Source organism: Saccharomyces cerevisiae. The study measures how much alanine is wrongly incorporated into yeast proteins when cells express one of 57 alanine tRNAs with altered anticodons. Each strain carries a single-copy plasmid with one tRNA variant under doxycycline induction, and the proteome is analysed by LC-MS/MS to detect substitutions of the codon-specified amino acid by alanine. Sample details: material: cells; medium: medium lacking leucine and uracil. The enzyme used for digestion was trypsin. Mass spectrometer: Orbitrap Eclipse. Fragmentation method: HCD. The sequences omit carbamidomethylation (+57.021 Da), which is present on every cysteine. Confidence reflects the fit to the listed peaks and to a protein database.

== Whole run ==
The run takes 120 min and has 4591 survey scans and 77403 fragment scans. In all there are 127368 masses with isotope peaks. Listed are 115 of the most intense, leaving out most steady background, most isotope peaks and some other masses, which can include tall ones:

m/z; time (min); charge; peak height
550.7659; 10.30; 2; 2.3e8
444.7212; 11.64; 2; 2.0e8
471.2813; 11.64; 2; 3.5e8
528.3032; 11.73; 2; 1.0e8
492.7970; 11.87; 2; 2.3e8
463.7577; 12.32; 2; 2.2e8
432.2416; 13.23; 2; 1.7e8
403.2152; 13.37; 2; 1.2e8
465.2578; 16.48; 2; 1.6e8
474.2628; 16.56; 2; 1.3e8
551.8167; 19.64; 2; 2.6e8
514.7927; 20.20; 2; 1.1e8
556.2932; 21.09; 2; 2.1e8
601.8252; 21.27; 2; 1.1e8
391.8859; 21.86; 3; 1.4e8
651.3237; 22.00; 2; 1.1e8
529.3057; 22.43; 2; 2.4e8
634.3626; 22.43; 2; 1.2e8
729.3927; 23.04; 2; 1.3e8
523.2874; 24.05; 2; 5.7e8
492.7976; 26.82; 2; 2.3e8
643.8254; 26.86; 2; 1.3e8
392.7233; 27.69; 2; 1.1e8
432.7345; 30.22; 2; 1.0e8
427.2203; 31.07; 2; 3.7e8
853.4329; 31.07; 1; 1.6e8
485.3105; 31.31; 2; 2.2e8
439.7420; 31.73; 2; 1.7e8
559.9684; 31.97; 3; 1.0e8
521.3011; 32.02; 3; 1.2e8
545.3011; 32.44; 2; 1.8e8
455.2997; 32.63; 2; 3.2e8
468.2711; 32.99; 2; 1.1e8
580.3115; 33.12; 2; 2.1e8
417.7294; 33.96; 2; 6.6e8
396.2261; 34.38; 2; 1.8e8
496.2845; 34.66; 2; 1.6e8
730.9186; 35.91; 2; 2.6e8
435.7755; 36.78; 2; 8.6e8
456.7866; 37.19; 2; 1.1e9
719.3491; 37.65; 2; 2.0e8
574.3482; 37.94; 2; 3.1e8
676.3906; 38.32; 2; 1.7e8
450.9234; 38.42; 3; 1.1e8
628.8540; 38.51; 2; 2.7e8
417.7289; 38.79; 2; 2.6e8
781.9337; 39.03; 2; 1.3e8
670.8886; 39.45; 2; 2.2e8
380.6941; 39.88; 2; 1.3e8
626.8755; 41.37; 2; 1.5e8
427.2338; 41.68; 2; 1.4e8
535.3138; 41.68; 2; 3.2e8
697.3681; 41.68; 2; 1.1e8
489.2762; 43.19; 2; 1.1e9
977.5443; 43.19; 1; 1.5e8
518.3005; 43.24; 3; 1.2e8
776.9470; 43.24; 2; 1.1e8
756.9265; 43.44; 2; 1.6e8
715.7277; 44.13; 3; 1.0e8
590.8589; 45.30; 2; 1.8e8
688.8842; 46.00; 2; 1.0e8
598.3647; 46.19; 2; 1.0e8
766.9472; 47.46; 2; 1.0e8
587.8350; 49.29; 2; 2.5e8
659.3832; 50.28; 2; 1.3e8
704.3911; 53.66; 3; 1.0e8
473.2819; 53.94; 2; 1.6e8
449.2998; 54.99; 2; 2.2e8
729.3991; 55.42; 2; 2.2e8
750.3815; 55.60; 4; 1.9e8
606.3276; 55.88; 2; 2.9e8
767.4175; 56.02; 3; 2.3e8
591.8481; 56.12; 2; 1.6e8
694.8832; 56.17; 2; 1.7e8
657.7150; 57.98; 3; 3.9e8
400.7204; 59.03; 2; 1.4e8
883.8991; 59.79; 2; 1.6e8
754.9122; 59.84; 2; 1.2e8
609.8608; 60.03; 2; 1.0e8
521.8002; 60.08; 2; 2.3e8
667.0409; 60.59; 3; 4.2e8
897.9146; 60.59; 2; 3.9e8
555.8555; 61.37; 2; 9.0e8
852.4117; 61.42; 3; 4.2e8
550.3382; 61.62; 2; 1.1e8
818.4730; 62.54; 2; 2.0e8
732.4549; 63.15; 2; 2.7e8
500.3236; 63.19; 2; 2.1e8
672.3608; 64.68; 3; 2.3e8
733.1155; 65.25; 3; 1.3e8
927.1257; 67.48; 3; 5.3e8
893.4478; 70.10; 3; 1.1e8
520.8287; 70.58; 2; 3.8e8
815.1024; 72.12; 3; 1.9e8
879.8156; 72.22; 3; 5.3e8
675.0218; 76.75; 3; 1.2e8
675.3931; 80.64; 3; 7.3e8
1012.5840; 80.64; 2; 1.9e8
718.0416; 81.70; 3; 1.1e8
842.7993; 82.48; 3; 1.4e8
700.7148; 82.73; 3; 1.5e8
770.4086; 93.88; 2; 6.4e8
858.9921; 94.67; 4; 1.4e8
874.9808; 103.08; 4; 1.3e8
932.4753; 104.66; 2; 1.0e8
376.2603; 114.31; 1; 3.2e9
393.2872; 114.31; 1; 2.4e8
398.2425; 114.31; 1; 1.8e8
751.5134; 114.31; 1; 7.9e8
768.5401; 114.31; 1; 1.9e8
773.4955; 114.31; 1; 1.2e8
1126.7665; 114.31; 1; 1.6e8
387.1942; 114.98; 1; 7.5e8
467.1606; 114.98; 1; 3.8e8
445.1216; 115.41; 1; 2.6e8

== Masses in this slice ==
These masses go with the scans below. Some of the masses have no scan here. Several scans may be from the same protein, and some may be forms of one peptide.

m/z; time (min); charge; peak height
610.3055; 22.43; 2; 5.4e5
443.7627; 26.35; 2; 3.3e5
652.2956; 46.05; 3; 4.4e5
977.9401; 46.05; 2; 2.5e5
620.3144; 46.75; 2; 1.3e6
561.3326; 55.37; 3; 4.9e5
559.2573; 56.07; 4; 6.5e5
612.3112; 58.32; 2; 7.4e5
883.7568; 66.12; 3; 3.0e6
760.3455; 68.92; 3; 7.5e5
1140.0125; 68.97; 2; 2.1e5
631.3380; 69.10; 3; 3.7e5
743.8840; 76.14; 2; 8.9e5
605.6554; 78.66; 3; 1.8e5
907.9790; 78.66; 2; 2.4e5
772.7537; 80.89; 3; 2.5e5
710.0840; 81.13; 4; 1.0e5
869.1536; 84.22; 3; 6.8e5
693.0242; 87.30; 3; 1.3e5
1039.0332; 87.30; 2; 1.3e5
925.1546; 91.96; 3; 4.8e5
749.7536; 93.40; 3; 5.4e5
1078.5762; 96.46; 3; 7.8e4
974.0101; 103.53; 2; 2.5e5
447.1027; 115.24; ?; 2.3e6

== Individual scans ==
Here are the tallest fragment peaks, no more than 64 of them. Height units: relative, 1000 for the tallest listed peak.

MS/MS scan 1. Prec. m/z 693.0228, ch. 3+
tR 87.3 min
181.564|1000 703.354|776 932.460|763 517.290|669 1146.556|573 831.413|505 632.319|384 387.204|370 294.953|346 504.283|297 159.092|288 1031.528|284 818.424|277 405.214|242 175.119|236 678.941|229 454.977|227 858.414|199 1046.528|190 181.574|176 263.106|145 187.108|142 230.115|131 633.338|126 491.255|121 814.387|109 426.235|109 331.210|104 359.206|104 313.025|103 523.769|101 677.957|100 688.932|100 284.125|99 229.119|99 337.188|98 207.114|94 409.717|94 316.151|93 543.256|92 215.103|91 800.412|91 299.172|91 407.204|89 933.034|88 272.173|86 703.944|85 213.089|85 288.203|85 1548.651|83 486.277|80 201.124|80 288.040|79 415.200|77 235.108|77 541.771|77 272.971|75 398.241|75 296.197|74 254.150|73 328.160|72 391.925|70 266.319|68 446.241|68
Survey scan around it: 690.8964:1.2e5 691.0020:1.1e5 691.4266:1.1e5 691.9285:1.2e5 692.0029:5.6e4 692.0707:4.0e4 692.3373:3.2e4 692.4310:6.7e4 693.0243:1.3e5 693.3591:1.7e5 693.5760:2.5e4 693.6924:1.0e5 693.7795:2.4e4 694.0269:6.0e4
Peptide matches:
1) FSK[+42.0106]VQWLDVTQADWGVR 0.98
Source protein: Phosphomevalonate kinase (ERG8, P24521)
Identified fragments:
m/z 703.354: y6
m/z 932.460: y8
m/z 517.290: y4
m/z 1146.556: y10
m/z 831.413: y7
m/z 632.319: y5
m/z 387.204: b3-H2O
m/z 504.283: b4
m/z 159.092: Imm-W
m/z 1031.528: y9
m/z 818.424: b6
m/z 405.214: b3
m/z 175.119: y1
m/z 1046.528: b8
m/z 187.108: internal-DV-CO
m/z 230.115: internal-TQ
m/z 814.387: y7-NH3
m/z 331.210: y3
m/z 523.769: b8(2+)
m/z 229.119: internal-LD
m/z 207.114: a2
m/z 409.717: b6(2+)
m/z 316.151: internal-DVT
m/z 543.256: internal-QWLD
m/z 215.103: internal-DV
m/z 800.412: b6-H2O
m/z 407.204: y7-H2O(2+)
m/z 486.277: b4-H2O
m/z 201.124: internal-VT
m/z 415.200: internal-WLD
m/z 235.108: b2
m/z 398.241: internal-K[+42.0106]VQ

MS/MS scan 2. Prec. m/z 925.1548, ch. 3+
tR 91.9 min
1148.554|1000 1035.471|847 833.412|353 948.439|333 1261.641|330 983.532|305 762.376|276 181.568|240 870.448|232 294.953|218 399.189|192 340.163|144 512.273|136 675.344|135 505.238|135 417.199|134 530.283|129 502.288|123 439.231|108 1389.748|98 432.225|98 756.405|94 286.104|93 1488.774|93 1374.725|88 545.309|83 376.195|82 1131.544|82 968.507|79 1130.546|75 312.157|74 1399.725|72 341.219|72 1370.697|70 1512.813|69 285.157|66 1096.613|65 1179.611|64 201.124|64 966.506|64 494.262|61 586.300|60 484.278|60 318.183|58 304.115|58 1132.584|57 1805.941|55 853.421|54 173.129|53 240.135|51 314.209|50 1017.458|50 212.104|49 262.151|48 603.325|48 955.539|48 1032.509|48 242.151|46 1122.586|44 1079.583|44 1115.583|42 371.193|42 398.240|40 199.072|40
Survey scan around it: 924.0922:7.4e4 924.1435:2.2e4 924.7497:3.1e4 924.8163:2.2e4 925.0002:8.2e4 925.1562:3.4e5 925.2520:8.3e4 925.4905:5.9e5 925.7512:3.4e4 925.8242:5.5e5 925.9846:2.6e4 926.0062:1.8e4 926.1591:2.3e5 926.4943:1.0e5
Peptide matches:
1) LSESLPNQVFK[+42.0106]NLILSDASK[+42.0106]ENSR 0.90
Source protein: Mitochondrial escape protein 2 (YME2, P32843)
Identified fragments:
m/z 1148.554: y10
m/z 1035.471: y9
m/z 833.412: y7
m/z 948.439: y8
m/z 1261.641: y11
m/z 762.376: y6
m/z 399.189: b4-H2O
m/z 340.163: internal-PNQ
m/z 512.273: b5-H2O
m/z 675.344: y5
m/z 505.238: y4
m/z 417.199: b4
m/z 530.283: b5
m/z 502.288: a5
m/z 439.231: internal-PNQV
m/z 432.225: internal-FK[+42.0106]N
m/z 756.405: internal-PNQVFK[+42.0106]
m/z 286.104: internal-SES-H2O
m/z 1488.774: y13
m/z 1374.725: y12
m/z 545.309: internal-QVFK[+42.0106]
m/z 376.195: y3
m/z 1131.544: y10-H2O iso1
m/z 968.507: b9
m/z 1130.546: y10-H2O
m/z 312.157: b3-H2O
m/z 1399.725: b12
m/z 341.219: internal-NLI
m/z 1512.813: b13
m/z 285.157: internal-K[+42.0106]N
m/z 201.124: b2
m/z 586.300: internal-PNQVF
m/z 318.183: internal-FK[+42.0106]
m/z 304.115: internal-SES
m/z 1805.941: y15
m/z 173.129: a2
m/z 314.209: internal-ILS
m/z 1017.458: y9-H2O
m/z 212.104: internal-PN
m/z 262.151: y2
m/z 1122.586: y19(2+)
m/z 1115.583: b10
m/z 398.240: internal-K[+42.0106]NL

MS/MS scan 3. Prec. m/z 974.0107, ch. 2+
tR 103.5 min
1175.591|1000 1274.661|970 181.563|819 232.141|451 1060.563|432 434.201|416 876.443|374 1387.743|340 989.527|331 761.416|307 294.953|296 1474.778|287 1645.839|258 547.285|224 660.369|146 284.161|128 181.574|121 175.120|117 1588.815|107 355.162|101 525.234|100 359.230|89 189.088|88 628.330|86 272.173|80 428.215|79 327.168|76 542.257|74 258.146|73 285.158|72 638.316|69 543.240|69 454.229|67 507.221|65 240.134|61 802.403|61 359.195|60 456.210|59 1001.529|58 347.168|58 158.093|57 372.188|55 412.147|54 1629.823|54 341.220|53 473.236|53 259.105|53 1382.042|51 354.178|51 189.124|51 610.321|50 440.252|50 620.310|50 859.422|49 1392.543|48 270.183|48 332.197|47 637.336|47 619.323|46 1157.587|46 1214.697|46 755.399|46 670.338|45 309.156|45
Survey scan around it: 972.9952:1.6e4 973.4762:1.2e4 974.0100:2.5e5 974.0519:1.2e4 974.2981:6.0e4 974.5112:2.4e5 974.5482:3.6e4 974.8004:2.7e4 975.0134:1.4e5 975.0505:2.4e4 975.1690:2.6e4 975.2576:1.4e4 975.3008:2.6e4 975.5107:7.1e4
Peptide matches:
1) STIGNSLVDALDTLISDGR 0.99
Source protein: Transcription initiation factor IIA subunit 2 (TOA2, P32774)
Identified fragments:
m/z 1175.591: y11
m/z 1274.661: y12
m/z 232.141: y2
m/z 1060.563: y10
m/z 434.201: y4
m/z 876.443: y8
m/z 1387.743: y13
m/z 989.527: y9
m/z 761.416: y7
m/z 1474.778: y14
m/z 1645.839: y16
m/z 547.285: y5
m/z 660.369: y6
m/z 284.161: b3-H2O
m/z 175.120: y1
m/z 1588.815: y15
m/z 189.088: b2
m/z 542.257: b6-H2O
m/z 285.158: internal-IGN
m/z 543.240: b6-NH3
m/z 359.195: b4
m/z 456.210: b5-NH3
m/z 347.168: y3
m/z 158.093: y1-NH3
m/z 372.188: internal-IGNS
m/z 473.236: b5
m/z 259.105: internal-GNS
m/z 859.422: y8-NH3
m/z 1157.587: y11-H2O
m/z 755.399: b8-NH3

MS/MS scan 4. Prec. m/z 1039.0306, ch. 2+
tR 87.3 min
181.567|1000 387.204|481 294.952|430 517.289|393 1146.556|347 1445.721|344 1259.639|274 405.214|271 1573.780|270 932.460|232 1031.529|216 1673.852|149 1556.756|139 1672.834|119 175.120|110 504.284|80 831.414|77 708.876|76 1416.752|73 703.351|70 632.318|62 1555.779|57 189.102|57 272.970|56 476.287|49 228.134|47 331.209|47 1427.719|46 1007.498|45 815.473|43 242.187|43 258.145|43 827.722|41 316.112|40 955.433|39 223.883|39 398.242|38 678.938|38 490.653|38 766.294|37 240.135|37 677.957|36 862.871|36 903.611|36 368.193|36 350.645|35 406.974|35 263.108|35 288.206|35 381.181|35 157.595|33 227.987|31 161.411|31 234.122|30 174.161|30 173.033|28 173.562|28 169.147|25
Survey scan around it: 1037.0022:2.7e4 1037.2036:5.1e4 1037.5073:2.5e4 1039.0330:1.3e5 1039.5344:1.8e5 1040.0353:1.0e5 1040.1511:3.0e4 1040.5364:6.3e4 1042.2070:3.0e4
The same neutral mass as scan 1, in a different charge state and at about the same time. Shared peaks include scan 1's y3, y4, y5, y6, y7, y8, y9 and y10.
Peptide matches:
1) FSK[+42.0106]VQWLDVTQADWGVR 0.98
Source protein: Phosphomevalonate kinase (ERG8, P24521)
Identified fragments:
m/z 387.204: b3-H2O
m/z 517.289: y4
m/z 1146.556: y10
m/z 1259.639: y11
m/z 405.214: b3
m/z 1573.780: y13
m/z 932.460: y8
m/z 1031.529: y9
m/z 1673.852: y14 iso1
m/z 1556.756: y13-NH3
m/z 1672.834: y14
m/z 175.120: y1
m/z 504.284: b4
m/z 831.414: y7
m/z 703.351: y6
m/z 632.318: y5
m/z 1555.779: y13-H2O
m/z 476.287: a4
m/z 228.134: internal-VQ
m/z 331.209: y3
m/z 258.145: internal-SK[+42.0106]
m/z 398.242: internal-K[+42.0106]VQ
m/z 240.135: internal-SK[+42.0106]-H2O

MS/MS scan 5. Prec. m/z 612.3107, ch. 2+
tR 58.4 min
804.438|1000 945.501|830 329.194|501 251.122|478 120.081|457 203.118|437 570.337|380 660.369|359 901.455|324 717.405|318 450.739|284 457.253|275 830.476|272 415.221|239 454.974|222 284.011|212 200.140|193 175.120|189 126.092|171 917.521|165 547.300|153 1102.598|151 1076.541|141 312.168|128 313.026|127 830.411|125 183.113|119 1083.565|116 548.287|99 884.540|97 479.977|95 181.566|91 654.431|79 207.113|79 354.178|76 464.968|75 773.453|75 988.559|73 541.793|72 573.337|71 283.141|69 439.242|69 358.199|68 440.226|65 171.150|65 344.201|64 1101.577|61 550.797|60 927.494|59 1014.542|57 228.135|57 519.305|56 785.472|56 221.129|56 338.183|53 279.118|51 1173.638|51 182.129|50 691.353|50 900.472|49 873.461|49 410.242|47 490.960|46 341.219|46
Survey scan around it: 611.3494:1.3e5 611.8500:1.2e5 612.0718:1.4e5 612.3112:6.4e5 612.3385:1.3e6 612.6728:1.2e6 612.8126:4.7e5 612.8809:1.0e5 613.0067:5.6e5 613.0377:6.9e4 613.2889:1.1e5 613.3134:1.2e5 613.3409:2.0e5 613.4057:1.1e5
Peptide matches:
1) FMDGLSK[+42.0106]LDR 0.99
Source protein: Phosphomevalonate kinase (ERG8, P24521)
Identified fragments:
m/z 945.501: y8
m/z 251.122: a2
m/z 120.081: Imm-F
m/z 660.369: y5
m/z 830.476: y7
m/z 175.120: y1
m/z 126.092: Imm-K(ac)-NH3
m/z 1076.541: y9
m/z 773.453: y6
m/z 573.337: y4
m/z 927.494: y8-H2O
m/z 279.118: b2
Probably co-isolated: QVVTHPANALSFLQPGR, charge 3, m/z 612.34; its peaks: b2 228.135, y3 329.194, y4 457.253, y5 570.337, y6 717.405, y7 804.438, y8 917.521, y9 988.559, y10 1102.598, y11 1173.638

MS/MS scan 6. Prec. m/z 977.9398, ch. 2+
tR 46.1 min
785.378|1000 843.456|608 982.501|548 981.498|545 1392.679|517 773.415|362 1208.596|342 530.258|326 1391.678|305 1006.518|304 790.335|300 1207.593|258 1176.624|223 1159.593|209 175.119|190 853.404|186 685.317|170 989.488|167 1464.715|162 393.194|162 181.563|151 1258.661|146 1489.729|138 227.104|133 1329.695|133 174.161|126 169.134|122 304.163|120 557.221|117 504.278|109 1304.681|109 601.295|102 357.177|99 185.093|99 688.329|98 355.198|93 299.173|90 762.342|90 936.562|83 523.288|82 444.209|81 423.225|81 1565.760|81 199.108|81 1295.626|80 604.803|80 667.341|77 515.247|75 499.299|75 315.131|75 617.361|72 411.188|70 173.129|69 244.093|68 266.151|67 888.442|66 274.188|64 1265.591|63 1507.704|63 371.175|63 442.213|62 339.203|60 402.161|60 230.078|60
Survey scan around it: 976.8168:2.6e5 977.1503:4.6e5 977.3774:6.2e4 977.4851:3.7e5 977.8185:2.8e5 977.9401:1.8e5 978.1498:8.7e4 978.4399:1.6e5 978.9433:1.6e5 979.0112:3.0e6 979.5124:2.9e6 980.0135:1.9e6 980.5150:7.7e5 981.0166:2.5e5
Peptide matches:
1) NDCTCQK[+42.0106]YPEITEVR 0.99
Source protein: Phosphomevalonate kinase (ERG8, P24521)
Identified fragments:
m/z 843.456: y7
m/z 1006.518: y8
m/z 1176.624: y9
m/z 1159.593: y9-NH3
m/z 175.119: y1
m/z 989.488: y8-NH3
m/z 1464.715: y11
m/z 504.278: y4
m/z 1304.681: y10
m/z 1565.760: y12
m/z 617.361: y5
m/z 274.188: y2
m/z 230.078: b2

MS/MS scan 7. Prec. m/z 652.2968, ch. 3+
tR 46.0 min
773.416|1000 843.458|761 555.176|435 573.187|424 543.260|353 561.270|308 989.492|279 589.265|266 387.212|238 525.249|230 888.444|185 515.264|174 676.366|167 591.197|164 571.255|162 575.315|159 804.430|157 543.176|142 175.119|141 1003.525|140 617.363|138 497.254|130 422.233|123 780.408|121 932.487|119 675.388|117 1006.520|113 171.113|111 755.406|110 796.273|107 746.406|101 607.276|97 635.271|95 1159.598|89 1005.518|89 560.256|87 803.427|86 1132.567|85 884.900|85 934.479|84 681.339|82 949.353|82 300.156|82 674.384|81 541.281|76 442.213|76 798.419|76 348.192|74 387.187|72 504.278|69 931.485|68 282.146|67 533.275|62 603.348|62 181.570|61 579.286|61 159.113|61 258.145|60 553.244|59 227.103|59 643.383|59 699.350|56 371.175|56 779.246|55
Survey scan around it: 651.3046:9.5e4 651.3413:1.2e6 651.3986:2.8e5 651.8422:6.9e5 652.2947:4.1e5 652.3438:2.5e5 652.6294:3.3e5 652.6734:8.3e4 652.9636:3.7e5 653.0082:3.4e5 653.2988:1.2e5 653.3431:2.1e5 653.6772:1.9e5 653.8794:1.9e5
The same neutral mass as scan 6, at another charge and at about the same time. Shared peaks include that scan's y1, y4, y5, y7 and y8.
Peptide matches:
1) NDCTCQK[+42.0106]YPEITEVR 0.99
Source protein: Phosphomevalonate kinase (ERG8, P24521)
Identified fragments:
m/z 843.458: y7
m/z 989.492: y8-NH3
m/z 175.119: y1
m/z 617.363: y5
m/z 422.233: y7(2+)
m/z 1006.520: y8
m/z 746.406: y6
m/z 1159.598: y9-NH3
m/z 949.353: b7
m/z 504.278: y4
m/z 779.246: b6
Probably co-isolated: GIEAQEASDLIR, charge 2, m/z 651.34; its peaks: b2 171.113, b3 300.156, y5 603.348, y6 674.384, y7 803.427, y8 931.485

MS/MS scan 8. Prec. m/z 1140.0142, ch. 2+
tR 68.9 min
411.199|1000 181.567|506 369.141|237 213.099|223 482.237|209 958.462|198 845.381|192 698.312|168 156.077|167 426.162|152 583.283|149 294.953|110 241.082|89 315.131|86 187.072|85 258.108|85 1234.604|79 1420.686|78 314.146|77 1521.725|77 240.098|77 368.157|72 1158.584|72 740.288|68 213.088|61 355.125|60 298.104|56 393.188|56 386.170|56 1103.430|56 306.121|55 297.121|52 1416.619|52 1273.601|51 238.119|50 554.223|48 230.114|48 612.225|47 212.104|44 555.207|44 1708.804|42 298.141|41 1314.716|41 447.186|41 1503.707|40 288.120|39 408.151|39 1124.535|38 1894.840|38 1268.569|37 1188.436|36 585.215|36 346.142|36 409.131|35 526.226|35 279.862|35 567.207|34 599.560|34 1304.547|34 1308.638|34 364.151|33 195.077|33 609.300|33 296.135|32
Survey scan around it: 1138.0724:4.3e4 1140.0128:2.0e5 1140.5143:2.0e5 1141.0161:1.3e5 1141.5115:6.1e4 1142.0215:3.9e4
Peptide matches:
1) QEQGEGETFDTVIFDTAPTGH 0.99
Source protein: ATPase GET3 (GET3, Q12154)
Identified fragments:
m/z 411.199: y4
m/z 369.141: b3-NH3
m/z 213.099: y2
m/z 482.237: y5
m/z 958.462: y9
m/z 845.381: y8
m/z 698.312: y7
m/z 156.077: y1
m/z 426.162: b4-NH3
m/z 583.283: y6
m/z 241.082: b2-NH3
m/z 315.131: internal-EQG
m/z 187.072: internal-GE
m/z 258.108: b2
m/z 1420.686: y13
m/z 314.146: y3
m/z 1521.725: y14
m/z 240.098: b2-H2O
m/z 368.157: b3-H2O
m/z 1158.584: y11
m/z 740.288: b7-H2O
m/z 393.188: y4-H2O
m/z 386.170: b3
m/z 1103.430: b10-H2O
m/z 297.121: internal-EQG-H2O
m/z 1416.619: b13-H2O
m/z 1273.601: y12
m/z 554.223: b5-H2O
m/z 230.114: a2
m/z 612.225: b6-NH3
m/z 555.207: b5-NH3
m/z 1503.707: y14-H2O
m/z 288.120: internal-GET
m/z 346.142: internal-TFD-H2O
m/z 364.151: internal-TFD
m/z 296.135: y3-H2O

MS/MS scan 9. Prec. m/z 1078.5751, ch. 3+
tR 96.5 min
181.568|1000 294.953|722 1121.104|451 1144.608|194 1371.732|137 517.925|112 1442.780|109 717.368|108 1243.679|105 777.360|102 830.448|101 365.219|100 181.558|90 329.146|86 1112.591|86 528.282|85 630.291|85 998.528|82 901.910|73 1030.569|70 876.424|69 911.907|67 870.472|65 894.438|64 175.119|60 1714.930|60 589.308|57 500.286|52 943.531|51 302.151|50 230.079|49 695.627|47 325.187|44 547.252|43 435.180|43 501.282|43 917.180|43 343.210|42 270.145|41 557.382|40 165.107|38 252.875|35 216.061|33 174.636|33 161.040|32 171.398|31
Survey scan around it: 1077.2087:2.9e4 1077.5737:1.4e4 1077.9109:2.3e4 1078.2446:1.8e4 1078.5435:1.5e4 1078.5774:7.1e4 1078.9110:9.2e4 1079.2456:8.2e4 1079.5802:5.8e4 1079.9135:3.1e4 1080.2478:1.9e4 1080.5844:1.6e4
Peptide matches:
1) DGGVFATFVVPPK[+42.0106]YTK[+42.0106]AQVNSLIQQNTAR 0.80
Source protein: Mitochondrial escape protein 2 (YME2, P32843), if the peptide is right
Identified fragments:
m/z 1121.104: y19(2+)
m/z 1144.608: y10
m/z 1371.732: y12
m/z 1442.780: y13
m/z 717.368: y6
m/z 1243.679: y11
m/z 777.360: b8-H2O
m/z 830.448: y7
m/z 365.219: internal-PPK[+42.0106]
m/z 329.146: b4
m/z 1112.591: y19-NH3(2+)
m/z 528.282: internal-PPK[+42.0106]Y
m/z 630.291: b7-H2O
m/z 1030.569: y9
m/z 876.424: b9-H2O
m/z 894.438: b9
m/z 175.119: y1
m/z 589.308: y5
m/z 943.531: y8
m/z 230.079: b3
m/z 547.252: b6

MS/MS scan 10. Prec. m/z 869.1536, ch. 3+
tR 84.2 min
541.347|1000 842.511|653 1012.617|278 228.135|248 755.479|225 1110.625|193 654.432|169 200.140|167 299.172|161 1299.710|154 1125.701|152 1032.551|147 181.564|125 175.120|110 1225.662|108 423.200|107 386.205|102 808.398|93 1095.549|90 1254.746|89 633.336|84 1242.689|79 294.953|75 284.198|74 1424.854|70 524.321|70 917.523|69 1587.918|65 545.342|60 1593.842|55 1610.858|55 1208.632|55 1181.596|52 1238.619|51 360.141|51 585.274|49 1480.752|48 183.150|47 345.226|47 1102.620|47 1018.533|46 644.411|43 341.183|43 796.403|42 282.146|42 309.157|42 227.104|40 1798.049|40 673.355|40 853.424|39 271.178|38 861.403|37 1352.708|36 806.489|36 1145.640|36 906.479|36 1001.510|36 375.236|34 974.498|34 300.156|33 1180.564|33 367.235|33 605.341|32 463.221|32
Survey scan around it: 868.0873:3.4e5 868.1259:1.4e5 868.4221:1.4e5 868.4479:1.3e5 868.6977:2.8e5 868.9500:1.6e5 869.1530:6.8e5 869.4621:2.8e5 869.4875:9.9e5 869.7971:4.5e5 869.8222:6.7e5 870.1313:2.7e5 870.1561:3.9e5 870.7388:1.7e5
Peptide matches:
1) NLASPPNNPIYGLELK[+42.0106]STIPVK[+42.0106]R 0.90
Source protein: Mitochondrial escape protein 2 (YME2, P32843)
Identified fragments:
m/z 541.347: y4
m/z 842.511: y7
m/z 1012.617: y8
m/z 228.135: b2
m/z 755.479: y6
m/z 1110.625: y19(2+)
m/z 654.432: y5
m/z 200.140: a2
m/z 299.172: b3
m/z 1125.701: y9
m/z 175.120: y1
m/z 423.200: internal-PPNN
m/z 386.205: b4
m/z 808.398: b8
m/z 1254.746: y10
m/z 633.336: internal-PPNNPI
m/z 284.198: internal-LK[+42.0106]
m/z 1424.854: y12
m/z 524.321: y4-NH3
m/z 1587.918: y13
m/z 1593.842: b15
m/z 1181.596: b11
m/z 1238.619: b12
m/z 1480.752: b14
m/z 345.226: y2
m/z 1018.533: b10
m/z 282.146: b3-NH3
m/z 309.157: internal-PPN
m/z 1798.049: y15
m/z 673.355: internal-PIYGLE
m/z 271.178: y4(2+)
m/z 1145.640: y20-NH3(2+)
m/z 1001.510: b10-NH3
m/z 300.156: internal-GLE
m/z 367.235: internal-PVK[+42.0106]
m/z 463.221: internal-YGLE

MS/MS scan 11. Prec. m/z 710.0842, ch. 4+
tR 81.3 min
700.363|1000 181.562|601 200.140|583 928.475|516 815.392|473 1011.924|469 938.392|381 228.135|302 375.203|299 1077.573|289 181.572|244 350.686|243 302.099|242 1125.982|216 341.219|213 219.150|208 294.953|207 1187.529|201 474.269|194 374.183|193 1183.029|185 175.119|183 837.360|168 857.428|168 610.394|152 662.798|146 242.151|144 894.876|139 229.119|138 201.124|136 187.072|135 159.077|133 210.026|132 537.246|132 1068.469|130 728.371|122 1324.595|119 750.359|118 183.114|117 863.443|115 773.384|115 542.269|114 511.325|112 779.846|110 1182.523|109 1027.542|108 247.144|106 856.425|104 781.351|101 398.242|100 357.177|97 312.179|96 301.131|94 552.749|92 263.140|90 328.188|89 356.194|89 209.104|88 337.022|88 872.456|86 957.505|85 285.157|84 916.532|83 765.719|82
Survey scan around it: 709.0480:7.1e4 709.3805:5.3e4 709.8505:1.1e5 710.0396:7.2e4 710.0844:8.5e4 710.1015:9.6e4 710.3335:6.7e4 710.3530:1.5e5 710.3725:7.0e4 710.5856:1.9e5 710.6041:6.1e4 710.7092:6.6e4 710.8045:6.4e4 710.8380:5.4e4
Peptide matches:
1) NLFVIDIFSDDAYHSQEDSVTEHR 0.99
Source protein: Phosphomevalonate kinase (ERG8, P24521)
Identified fragments:
m/z 200.140: a2
m/z 1011.924: y17(2+)
m/z 938.392: y16(2+)
m/z 228.135: b2
m/z 375.203: b3
m/z 302.099: internal-DDA
m/z 1125.982: y19(2+)
m/z 1187.529: y10
m/z 474.269: b4
m/z 1183.029: y20(2+) iso1
m/z 175.119: y1
m/z 837.360: y14(2+)
m/z 662.798: y11(2+)
m/z 894.876: y15(2+)
m/z 1068.469: y18(2+)
m/z 728.371: y6
m/z 1324.595: y11
m/z 542.269: y4
m/z 779.846: y13(2+)
m/z 1182.523: y20(2+)
m/z 312.179: y2
m/z 328.188: internal-VID

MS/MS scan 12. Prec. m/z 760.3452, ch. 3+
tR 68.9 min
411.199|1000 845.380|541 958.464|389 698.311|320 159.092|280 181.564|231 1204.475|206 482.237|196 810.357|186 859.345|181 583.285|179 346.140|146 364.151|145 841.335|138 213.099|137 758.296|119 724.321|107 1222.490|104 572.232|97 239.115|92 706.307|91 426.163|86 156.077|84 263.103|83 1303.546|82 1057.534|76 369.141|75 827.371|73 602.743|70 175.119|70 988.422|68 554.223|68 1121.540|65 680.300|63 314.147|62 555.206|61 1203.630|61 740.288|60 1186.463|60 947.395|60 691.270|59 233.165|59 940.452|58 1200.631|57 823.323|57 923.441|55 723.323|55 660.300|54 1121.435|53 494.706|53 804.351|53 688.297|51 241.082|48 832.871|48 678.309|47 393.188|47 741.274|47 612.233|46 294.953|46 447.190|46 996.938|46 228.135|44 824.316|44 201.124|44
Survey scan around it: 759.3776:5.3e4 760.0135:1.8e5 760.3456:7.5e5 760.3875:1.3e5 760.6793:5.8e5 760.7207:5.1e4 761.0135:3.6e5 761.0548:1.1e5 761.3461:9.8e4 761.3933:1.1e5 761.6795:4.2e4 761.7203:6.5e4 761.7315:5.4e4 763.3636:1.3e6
The same neutral mass as scan 8, at another charge and at about the same time. The peaks in common include scan 8's y2, y3, y4, y5, y6, y7, y8 and y9.
Peptide matches:
1) QEQGEGETFDTVIFDTAPTGH 0.99
Source protein: ATPase GET3 (GET3, Q12154)
Identified fragments:
m/z 411.199: y4
m/z 845.380: y8
m/z 958.464: y9
m/z 698.311: y7
m/z 1204.475: b11-H2O
m/z 482.237: y5
m/z 859.345: b8
m/z 583.285: y6
m/z 346.140: internal-TFD-H2O
m/z 364.151: internal-TFD
m/z 841.335: b8-H2O
m/z 213.099: y2
m/z 758.296: b7
m/z 1222.490: b11
m/z 572.232: b5
m/z 426.163: b4-NH3
m/z 156.077: y1
m/z 263.103: internal-FD
m/z 1303.546: b12-H2O
m/z 1057.534: y10
m/z 369.141: b3-NH3
m/z 827.371: y8-H2O
m/z 554.223: b5-H2O
m/z 680.300: y7-H2O
m/z 314.147: y3
m/z 555.206: b5-NH3
m/z 740.288: b7-H2O
m/z 940.452: y9-H2O
m/z 1121.435: b10
m/z 241.082: b2-NH3
m/z 393.188: y4-H2O
m/z 741.274: b7-NH3
m/z 612.233: b6-NH3
m/z 201.124: internal-TV

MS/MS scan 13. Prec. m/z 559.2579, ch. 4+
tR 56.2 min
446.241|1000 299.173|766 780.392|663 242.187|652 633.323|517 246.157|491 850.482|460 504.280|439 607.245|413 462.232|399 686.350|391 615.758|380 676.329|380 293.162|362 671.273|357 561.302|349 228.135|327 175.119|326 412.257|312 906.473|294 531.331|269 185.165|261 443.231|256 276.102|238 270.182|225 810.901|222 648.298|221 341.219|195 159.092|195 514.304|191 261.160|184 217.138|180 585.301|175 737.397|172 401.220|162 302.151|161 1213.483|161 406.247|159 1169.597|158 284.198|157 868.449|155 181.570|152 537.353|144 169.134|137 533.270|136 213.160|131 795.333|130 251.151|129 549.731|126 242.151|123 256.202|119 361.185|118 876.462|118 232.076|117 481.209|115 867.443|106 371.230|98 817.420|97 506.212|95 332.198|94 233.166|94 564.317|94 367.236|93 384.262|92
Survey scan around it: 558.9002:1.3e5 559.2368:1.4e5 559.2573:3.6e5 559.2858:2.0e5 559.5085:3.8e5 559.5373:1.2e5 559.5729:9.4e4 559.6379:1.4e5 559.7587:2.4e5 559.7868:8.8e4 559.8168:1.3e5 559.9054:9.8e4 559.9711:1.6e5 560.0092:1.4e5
Peptide matches:
1) LHETHDDYSDQIFESLER 0.99
Source protein: Phosphomevalonate kinase (ERG8, P24521)
Identified fragments:
m/z 780.392: y6
m/z 633.323: y5
m/z 504.280: y4
m/z 607.245: b10(2+)
m/z 671.273: b11(2+)
m/z 175.119: y1
m/z 1213.483: b10
m/z 251.151: b2
m/z 549.731: b9(2+)
m/z 506.212: b8(2+)

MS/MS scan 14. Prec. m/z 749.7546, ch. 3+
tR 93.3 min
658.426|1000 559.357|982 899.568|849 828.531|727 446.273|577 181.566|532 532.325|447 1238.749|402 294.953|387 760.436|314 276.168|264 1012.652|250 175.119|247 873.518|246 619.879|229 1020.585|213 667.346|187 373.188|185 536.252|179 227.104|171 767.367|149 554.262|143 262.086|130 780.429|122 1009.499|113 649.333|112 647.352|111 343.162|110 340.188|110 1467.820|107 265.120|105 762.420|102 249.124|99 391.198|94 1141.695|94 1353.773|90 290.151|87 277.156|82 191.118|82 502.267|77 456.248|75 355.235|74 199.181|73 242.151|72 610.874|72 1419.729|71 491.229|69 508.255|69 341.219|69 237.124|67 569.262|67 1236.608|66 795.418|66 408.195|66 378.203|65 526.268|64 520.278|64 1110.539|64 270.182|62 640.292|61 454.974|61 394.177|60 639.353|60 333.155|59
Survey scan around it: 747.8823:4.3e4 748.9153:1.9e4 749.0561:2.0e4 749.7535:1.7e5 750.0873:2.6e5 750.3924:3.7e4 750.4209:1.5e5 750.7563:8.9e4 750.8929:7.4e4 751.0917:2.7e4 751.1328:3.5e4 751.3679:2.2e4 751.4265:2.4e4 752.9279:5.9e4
Peptide matches:
1) AAFTYLINDPELAK[+42.0106]VLK[+42.0106]TR 0.90
Source protein: Mitochondrial escape protein 2 (YME2, P32843)
Identified fragments:
m/z 658.426: y5
m/z 559.357: y4
m/z 899.568: y7
m/z 828.531: y6
m/z 446.273: y3
m/z 1238.749: y10
m/z 276.168: y2
m/z 1012.652: y8
m/z 175.119: y1
m/z 619.879: y10(2+)
m/z 667.346: b6
m/z 373.188: b4-H2O
m/z 536.252: b5-H2O
m/z 227.104: internal-PE
m/z 554.262: b5
m/z 780.429: b7
m/z 1009.499: b9
m/z 649.333: b6-H2O
m/z 343.162: internal-IND
m/z 340.188: internal-PEL
m/z 1467.820: y12
m/z 265.120: internal-TY
m/z 762.420: b7-H2O
m/z 249.124: internal-FT
m/z 391.198: b4
m/z 1141.695: y9
m/z 1353.773: y11
m/z 290.151: b3
m/z 277.156: internal-YL
m/z 456.248: internal-LIND
m/z 355.235: internal-LAK[+42.0106]
m/z 242.151: internal-AK[+42.0106]
m/z 610.874: y10-H2O(2+)
m/z 1419.729: b13
m/z 341.219: internal-LIN
m/z 237.124: internal-TY-CO
m/z 795.418: b14(2+)
m/z 378.203: internal-TYL
m/z 526.268: a5
m/z 270.182: internal-K[+42.0106]V
m/z 639.353: a6

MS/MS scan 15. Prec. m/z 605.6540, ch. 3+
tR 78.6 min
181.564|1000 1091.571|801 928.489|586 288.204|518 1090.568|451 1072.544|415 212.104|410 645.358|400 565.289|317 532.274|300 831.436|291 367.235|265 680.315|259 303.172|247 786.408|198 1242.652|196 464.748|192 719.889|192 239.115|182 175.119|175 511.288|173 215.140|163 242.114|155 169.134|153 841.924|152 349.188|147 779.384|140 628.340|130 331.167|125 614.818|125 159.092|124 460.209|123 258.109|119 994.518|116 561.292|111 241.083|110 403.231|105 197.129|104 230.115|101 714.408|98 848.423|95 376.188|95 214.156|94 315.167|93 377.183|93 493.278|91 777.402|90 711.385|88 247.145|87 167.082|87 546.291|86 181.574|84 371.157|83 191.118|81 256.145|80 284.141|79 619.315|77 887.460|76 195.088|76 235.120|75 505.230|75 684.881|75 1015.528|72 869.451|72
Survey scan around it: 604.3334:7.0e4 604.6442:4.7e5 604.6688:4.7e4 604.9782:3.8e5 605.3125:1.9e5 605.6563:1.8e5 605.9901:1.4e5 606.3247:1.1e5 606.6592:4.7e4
Peptide matches:
1) ASAFPVK[+42.0106]GSPWIEDLR 0.99
Source protein: Mitochondrial escape protein 2 (YME2, P32843)
Identified fragments:
m/z 928.489: y7
m/z 288.204: y2
m/z 1072.544: y9
m/z 212.104: b3-H2O
m/z 645.358: y5
m/z 532.274: y4
m/z 831.436: y6
m/z 367.235: internal-PVK[+42.0106]
m/z 1242.652: y10
m/z 464.748: y7(2+)
m/z 719.889: y12(2+)
m/z 175.119: y1
m/z 511.288: internal-PVK[+42.0106]GS
m/z 242.114: internal-GSP
m/z 349.188: a4
m/z 159.092: Imm-W
m/z 403.231: y3
m/z 230.115: b3
m/z 315.167: internal-K[+42.0106]GS
m/z 377.183: b4
m/z 887.460: b9
m/z 1015.528: y8
m/z 869.451: b9-H2O

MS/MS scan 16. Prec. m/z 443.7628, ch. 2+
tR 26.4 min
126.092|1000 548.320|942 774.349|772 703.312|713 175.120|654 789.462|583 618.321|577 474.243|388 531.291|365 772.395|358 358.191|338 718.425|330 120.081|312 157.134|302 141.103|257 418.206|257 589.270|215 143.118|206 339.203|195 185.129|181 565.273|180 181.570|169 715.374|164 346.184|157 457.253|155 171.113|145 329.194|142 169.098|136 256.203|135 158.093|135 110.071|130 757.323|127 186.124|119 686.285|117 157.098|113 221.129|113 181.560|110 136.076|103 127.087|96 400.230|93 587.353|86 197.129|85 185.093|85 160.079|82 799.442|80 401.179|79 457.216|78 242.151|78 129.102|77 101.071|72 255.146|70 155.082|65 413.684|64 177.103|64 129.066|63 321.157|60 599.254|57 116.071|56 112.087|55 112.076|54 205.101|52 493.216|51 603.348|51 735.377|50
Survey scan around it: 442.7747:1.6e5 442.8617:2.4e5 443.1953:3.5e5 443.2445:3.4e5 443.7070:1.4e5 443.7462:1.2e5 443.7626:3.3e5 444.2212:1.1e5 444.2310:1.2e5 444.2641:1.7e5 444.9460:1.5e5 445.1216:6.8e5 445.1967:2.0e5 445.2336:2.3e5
Peptide matches:
1) PAK[+42.0106]PLYR 0.95
Source protein: Mitochondrial escape protein 2 (YME2, P32843)
Identified fragments:
m/z 126.092: Imm-K(ac)-NH3
m/z 548.320: y4
m/z 175.120: y1
m/z 789.462: y6
m/z 531.291: y4-NH3
m/z 718.425: y5
m/z 141.103: a2
m/z 143.118: Imm-K(ac)
m/z 339.203: b3
m/z 169.098: b2
m/z 158.093: y1-NH3
m/z 136.076: Imm-Y
m/z 321.157: y2-NH3
m/z 112.087: Imm-R-NH3

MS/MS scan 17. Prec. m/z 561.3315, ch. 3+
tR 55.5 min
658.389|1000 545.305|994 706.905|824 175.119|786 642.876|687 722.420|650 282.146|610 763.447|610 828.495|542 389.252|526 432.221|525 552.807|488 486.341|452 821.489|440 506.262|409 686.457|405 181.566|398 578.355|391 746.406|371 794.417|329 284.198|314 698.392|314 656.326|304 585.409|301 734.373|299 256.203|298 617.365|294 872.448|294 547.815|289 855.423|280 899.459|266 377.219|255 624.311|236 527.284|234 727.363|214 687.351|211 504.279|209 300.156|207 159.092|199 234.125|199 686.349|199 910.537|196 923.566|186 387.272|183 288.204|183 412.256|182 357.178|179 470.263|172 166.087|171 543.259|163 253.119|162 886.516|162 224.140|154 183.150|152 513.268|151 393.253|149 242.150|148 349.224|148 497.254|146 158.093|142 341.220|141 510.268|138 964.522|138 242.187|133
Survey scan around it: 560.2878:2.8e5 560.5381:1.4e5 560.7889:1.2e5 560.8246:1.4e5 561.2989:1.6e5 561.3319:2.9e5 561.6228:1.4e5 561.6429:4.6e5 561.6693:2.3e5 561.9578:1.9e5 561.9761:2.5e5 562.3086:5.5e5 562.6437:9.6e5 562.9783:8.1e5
Peptide matches:
1) GVLQEIRPAK[+42.0106]PLYR 0.90
Source protein: Mitochondrial escape protein 2 (YME2, P32843)
Identified fragments:
m/z 706.905: y11(2+)
m/z 175.119: y1
m/z 642.876: y10(2+)
m/z 763.447: y12(2+)
m/z 578.355: y9(2+)
m/z 698.392: y11-NH3(2+)
m/z 527.284: b5
m/z 470.263: internal-VLQE
m/z 886.516: y7
m/z 158.093: y1-NH3
m/z 341.220: internal-VLQ
m/z 242.187: a3

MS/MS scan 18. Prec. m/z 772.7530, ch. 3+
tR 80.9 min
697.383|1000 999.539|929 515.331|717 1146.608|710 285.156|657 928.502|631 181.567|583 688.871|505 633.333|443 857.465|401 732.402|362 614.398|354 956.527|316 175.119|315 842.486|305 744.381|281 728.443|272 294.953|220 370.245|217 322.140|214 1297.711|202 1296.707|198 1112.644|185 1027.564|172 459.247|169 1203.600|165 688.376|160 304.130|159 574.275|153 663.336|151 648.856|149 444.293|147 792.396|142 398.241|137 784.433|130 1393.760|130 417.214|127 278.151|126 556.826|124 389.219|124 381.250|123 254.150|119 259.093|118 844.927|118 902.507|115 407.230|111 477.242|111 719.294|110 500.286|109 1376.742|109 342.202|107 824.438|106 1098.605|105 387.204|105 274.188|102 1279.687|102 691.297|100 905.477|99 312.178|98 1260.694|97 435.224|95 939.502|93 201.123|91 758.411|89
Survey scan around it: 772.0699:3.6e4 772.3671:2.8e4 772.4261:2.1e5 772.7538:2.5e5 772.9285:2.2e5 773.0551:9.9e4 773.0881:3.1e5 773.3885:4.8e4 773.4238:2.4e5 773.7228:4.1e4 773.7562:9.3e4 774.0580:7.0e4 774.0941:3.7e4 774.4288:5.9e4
Peptide matches:
1) YGTIIDIFPPTAANNNVAK[+42.0106]VR 0.99
Source protein: Mitochondrial escape protein 2 (YME2, P32843)
Identified fragments:
m/z 697.383: y13(2+)
m/z 515.331: y4
m/z 285.156: internal-NVA
m/z 688.871: y13-NH3(2+)
m/z 614.398: y5
m/z 956.527: y8
m/z 175.119: y1
m/z 842.486: y7
m/z 728.443: y6
m/z 322.140: b3
m/z 1297.711: y12 iso1
m/z 1296.707: y12
m/z 1027.564: y9
m/z 688.376: y13-H2O(2+)
m/z 304.130: b3-H2O
m/z 663.336: b6
m/z 648.856: y12(2+)
m/z 444.293: y3
m/z 1393.760: y13
m/z 417.214: b4-H2O
m/z 407.230: a4
m/z 1376.742: y13-NH3
m/z 342.202: internal-IID
m/z 1098.605: y10
m/z 274.188: y2
m/z 1279.687: y12-NH3
m/z 905.477: b8-H2O
m/z 435.224: b4
m/z 939.502: y8-NH3
m/z 758.411: b7-H2O

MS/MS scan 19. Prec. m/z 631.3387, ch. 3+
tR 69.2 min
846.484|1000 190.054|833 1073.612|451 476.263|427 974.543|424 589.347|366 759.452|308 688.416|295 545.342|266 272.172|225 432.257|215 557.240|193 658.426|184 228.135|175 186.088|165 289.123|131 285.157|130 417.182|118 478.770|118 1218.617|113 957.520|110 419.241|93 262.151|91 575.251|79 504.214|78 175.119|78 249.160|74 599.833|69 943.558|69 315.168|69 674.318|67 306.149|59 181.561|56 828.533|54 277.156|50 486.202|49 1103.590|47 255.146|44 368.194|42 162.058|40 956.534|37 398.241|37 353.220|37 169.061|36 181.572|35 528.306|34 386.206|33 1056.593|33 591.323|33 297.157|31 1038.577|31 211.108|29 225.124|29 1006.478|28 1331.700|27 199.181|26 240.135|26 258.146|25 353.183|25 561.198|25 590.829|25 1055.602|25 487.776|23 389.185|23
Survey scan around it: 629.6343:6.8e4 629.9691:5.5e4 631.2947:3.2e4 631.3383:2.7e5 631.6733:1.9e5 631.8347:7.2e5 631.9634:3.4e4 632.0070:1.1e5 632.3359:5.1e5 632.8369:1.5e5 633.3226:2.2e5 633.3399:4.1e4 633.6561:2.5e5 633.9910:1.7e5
Peptide matches:
1) ANVLYLDCDK[+42.0106]LIK[+42.0106]SR 0.90
Source protein: Mitochondrial escape protein 2 (YME2, P32843)
Identified fragments:
m/z 545.342: y4
m/z 432.257: y3
m/z 658.426: y5
m/z 186.088: b2
m/z 285.157: b3
m/z 1218.617: y9
m/z 262.151: y2
m/z 175.119: y1
m/z 943.558: y7
m/z 828.533: y6
m/z 1103.590: y8
m/z 398.241: b4
m/z 169.061: b2-NH3
m/z 1331.700: y10

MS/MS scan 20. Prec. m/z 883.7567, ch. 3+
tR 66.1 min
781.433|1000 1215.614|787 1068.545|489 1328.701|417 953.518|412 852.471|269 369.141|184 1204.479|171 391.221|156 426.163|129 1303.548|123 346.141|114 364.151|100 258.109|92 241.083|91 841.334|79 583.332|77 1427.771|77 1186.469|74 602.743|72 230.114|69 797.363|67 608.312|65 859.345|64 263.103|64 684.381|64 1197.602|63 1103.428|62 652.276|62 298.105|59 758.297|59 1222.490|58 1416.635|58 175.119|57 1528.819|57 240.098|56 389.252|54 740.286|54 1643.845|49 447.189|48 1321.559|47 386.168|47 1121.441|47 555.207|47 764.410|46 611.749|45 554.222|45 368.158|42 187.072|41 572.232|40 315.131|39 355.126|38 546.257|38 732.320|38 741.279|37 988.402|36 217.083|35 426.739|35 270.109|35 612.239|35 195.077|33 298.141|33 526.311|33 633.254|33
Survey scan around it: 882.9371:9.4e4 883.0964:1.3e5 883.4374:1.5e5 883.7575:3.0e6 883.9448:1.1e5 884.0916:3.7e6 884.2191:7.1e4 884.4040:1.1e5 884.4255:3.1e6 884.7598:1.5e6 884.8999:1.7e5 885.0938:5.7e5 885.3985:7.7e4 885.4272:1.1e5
Against scan 8, this peptide measures about 370.23 Da heavier. Shared peaks include that scan's b2 and b3. Moved by the same mass: that scan's y1 to 526.311 (y4 here), y2 to 583.332 (y5 here), y3 to 684.381 (y6 here), y4 to 781.433 (y7 here), y5 to 852.471 (y8 here).
Peptide matches:
1) QEQGEGETFDTVIFDTAPTGHTLR 0.99
Source protein: ATPase GET3 (GET3, Q12154)
Identified fragments:
m/z 781.433: y7
m/z 1215.614: y11
m/z 1068.545: y10
m/z 1328.701: y12
m/z 953.518: y9
m/z 852.471: y8
m/z 369.141: b3-NH3
m/z 1204.479: b11-H2O
m/z 391.221: y7(2+)
m/z 426.163: b4-NH3
m/z 1303.548: b12-H2O
m/z 346.141: internal-TFD-H2O
m/z 364.151: internal-TFD
m/z 258.109: b2
m/z 241.083: b2-NH3
m/z 841.334: b8-H2O
m/z 583.332: y5
m/z 1427.771: y13
m/z 230.114: a2
m/z 608.312: y11(2+)
m/z 859.345: b8
m/z 263.103: internal-FD
m/z 684.381: y6
m/z 1197.602: y11-H2O
m/z 1103.428: b10-H2O
m/z 758.297: b7
m/z 1222.490: b11
m/z 1416.635: b13-H2O
m/z 175.119: y1
m/z 1528.819: y14
m/z 240.098: b2-H2O
m/z 389.252: y3
m/z 740.286: b7-H2O
m/z 1643.845: y15
m/z 1321.559: b12
m/z 386.168: b3
m/z 1121.441: b10
m/z 555.207: b5-NH3
m/z 764.410: y7-NH3
m/z 554.222: b5-H2O
m/z 368.158: b3-H2O
m/z 187.072: internal-GE
m/z 572.232: b5
m/z 315.131: internal-EQG
m/z 988.402: b9-H2O
m/z 217.083: internal-DT
m/z 426.739: y8(2+)
m/z 526.311: y4

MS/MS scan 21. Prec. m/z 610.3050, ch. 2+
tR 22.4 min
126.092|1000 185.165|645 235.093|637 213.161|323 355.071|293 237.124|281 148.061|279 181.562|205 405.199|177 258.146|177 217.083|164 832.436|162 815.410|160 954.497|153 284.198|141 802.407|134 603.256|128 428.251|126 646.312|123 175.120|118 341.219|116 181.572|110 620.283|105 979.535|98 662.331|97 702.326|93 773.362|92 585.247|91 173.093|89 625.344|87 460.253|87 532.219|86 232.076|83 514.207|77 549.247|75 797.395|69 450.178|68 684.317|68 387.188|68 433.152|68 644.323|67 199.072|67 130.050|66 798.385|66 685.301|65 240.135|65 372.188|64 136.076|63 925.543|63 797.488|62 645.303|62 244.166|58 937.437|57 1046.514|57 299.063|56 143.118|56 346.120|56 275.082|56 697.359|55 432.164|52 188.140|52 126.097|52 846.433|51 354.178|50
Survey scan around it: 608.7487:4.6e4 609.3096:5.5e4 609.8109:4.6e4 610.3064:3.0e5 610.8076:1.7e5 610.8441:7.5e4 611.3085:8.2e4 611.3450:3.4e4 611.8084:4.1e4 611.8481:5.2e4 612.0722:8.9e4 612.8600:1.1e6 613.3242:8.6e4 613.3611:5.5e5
Peptide matches:
1) IVACNSK[+42.0106]K[+42.0106]SE 0.90
Source protein: Transcription initiation factor IIA subunit 2 (TOA2, P32774)
Identified fragments:
m/z 126.092: Imm-K(ac)-NH3
m/z 185.165: a2
m/z 235.093: y2
m/z 213.161: b2
m/z 148.061: y1
m/z 405.199: y3
m/z 217.083: y2-H2O
m/z 815.410: b7
m/z 284.198: b3
m/z 428.251: internal-SK[+42.0106]K[+42.0106]
m/z 662.331: y5
m/z 532.219: internal-CNSK[+42.0106]
m/z 797.395: b7-H2O
m/z 387.188: y3-H2O
m/z 433.152: internal-ACNS
m/z 644.323: y5-H2O
m/z 130.050: y1-H2O
m/z 798.385: b7-NH3
m/z 372.188: internal-NSK[+42.0106]
m/z 645.303: b6
m/z 143.118: Imm-K(ac)
m/z 346.120: internal-ACN
m/z 354.178: internal-NSK[+42.0106]-H2O

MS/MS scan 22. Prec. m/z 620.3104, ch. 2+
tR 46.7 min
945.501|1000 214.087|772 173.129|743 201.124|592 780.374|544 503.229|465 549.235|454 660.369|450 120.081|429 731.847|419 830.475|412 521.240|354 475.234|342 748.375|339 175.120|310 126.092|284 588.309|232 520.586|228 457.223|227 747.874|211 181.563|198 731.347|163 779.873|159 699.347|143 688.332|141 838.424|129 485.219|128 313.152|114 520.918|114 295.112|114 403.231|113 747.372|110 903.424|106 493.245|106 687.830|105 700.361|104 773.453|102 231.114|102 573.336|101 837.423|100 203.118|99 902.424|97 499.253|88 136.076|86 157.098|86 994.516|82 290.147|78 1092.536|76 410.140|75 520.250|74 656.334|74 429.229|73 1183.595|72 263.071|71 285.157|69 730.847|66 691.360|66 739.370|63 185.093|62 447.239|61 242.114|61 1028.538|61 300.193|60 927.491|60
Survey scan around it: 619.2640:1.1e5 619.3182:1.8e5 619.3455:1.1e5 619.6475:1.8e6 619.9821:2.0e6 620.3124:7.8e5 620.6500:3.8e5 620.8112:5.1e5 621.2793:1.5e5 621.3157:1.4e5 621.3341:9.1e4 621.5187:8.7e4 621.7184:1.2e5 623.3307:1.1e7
Relative to scan 5, this peptide measures about 16.00 Da heavier. Recurring here: scan 5's y1, y4, y5, y6, y7 and y8. Moved by the same mass: that scan's b2 to 295.112, y9 to 1092.536.
Peptide matches:
1) FM[+15.9949]DGLSK[+42.0106]LDR 0.99
Source protein: Phosphomevalonate kinase (ERG8, P24521)
Identified fragments:
m/z 945.501: y8
m/z 660.369: y5
m/z 120.081: Imm-F
m/z 830.475: y7
m/z 175.120: y1
m/z 126.092: Imm-K(ac)-NH3
m/z 588.309: prec-CH4SO(2+)
m/z 295.112: b2
m/z 403.231: y3
m/z 773.453: y6
m/z 231.114: b2-CH4SO
m/z 573.336: y4
m/z 290.147: y2
m/z 1092.536: y9
m/z 410.140: b3
m/z 1028.538: y9-CH4SO
m/z 927.491: y8-H2O

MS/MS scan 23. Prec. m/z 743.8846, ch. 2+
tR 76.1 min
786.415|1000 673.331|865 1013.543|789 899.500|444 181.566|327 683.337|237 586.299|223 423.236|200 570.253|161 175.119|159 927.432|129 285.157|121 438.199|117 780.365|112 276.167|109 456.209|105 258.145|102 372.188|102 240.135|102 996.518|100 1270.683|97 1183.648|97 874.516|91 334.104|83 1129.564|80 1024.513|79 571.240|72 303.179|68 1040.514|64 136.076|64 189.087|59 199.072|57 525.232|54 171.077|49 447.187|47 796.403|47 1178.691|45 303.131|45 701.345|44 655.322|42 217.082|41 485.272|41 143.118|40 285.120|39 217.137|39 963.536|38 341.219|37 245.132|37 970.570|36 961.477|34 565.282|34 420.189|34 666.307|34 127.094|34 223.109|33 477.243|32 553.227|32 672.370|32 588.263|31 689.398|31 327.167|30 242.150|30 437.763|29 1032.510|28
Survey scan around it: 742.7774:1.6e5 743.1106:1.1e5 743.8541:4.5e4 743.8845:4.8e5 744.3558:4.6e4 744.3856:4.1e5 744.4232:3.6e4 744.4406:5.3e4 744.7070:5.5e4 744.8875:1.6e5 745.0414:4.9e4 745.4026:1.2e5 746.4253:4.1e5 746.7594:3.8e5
Peptide matches:
1) ESSK[+42.0106]NLLSYFTR 0.99
Source protein: Mitochondrial escape protein 2 (YME2, P32843)
Identified fragments:
m/z 786.415: y6
m/z 673.331: y5
m/z 1013.543: y8
m/z 899.500: y7
m/z 683.337: b6-H2O
m/z 586.299: y4
m/z 423.236: y3
m/z 570.253: b5-H2O
m/z 175.119: y1
m/z 285.157: internal-K[+42.0106]N
m/z 276.167: y2
m/z 456.209: b4-H2O
m/z 258.145: internal-SK[+42.0106]
m/z 372.188: internal-SK[+42.0106]N
m/z 240.135: internal-SK[+42.0106]-H2O
m/z 996.518: y8-NH3
m/z 1270.683: y10
m/z 1183.648: y9
m/z 571.240: b5-NH3
m/z 136.076: Imm-Y
m/z 189.087: a2
m/z 199.072: b2-H2O
m/z 701.345: b6
m/z 655.322: y5-H2O
m/z 217.082: b2
m/z 485.272: internal-SK[+42.0106]NL
m/z 143.118: Imm-K(ac)
m/z 341.219: internal-NLL
m/z 588.263: b5

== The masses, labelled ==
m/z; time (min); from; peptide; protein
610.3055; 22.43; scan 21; IVACNSK[+42.0106]K[+42.0106]SE; TOA2
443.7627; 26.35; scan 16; PAK[+42.0106]PLYR; YME2
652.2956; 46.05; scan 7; NDCTCQK[+42.0106]YPEITEVR; ERG8
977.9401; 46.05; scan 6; NDCTCQK[+42.0106]YPEITEVR; ERG8
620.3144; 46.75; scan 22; FM[+15.9949]DGLSK[+42.0106]LDR; ERG8
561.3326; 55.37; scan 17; GVLQEIRPAK[+42.0106]PLYR; YME2
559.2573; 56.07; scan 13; LHETHDDYSDQIFESLER; ERG8
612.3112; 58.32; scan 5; FMDGLSK[+42.0106]LDR; ERG8
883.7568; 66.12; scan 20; QEQGEGETFDTVIFDTAPTGHTLR; GET3
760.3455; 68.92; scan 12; QEQGEGETFDTVIFDTAPTGH; GET3
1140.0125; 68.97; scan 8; QEQGEGETFDTVIFDTAPTGH; GET3
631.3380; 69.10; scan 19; ANVLYLDCDK[+42.0106]LIK[+42.0106]SR; YME2
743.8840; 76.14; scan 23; ESSK[+42.0106]NLLSYFTR; YME2
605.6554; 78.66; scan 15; ASAFPVK[+42.0106]GSPWIEDLR; YME2
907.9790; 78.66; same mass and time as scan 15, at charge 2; ASAFPVK[+42.0106]GSPWIEDLR; YME2
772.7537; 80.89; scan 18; YGTIIDIFPPTAANNNVAK[+42.0106]VR; YME2
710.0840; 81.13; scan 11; NLFVIDIFSDDAYHSQEDSVTEHR; ERG8
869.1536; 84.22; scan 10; NLASPPNNPIYGLELK[+42.0106]STIPVK[+42.0106]R; YME2
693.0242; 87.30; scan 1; FSK[+42.0106]VQWLDVTQADWGVR; ERG8
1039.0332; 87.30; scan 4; FSK[+42.0106]VQWLDVTQADWGVR; ERG8
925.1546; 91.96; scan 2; LSESLPNQVFK[+42.0106]NLILSDASK[+42.0106]ENSR; YME2
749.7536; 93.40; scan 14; AAFTYLINDPELAK[+42.0106]VLK[+42.0106]TR; YME2
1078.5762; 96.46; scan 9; DGGVFATFVVPPK[+42.0106]YTK[+42.0106]AQVNSLIQQNTAR (uncertain); YME2, if the peptide is right
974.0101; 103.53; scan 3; STIGNSLVDALDTLISDGR; TOA2
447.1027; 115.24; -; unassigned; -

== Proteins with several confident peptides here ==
- Scans 1, 4, 5, 6, 7, 11, 13 and 22: 5 peptides of Phosphomevalonate kinase (ERG8, P24521). These scans cover residues 112-135, 309-351 and 424-440 of its 451 residues.
- Scans 2, 10, 14, 15, 16, 17, 18, 19 and 23: 9 peptides of Mitochondrial escape protein 2 (YME2, P32843). These scans cover residues 114-136, 166-193, 221-241, 406-420, 566-589 and 756-788 of its 850 residues. Scan 9 may belong here too.
- Scans 3 and 21: 2 peptides of Transcription initiation factor IIA subunit 2 (TOA2, P32774). These scans cover residues 13-31 and 113-122 of its 122 residues.
- Scans 8, 12 and 20: 2 peptides of ATPase GET3 (GET3, Q12154). These scans cover residues 152-175 of its 354 residues.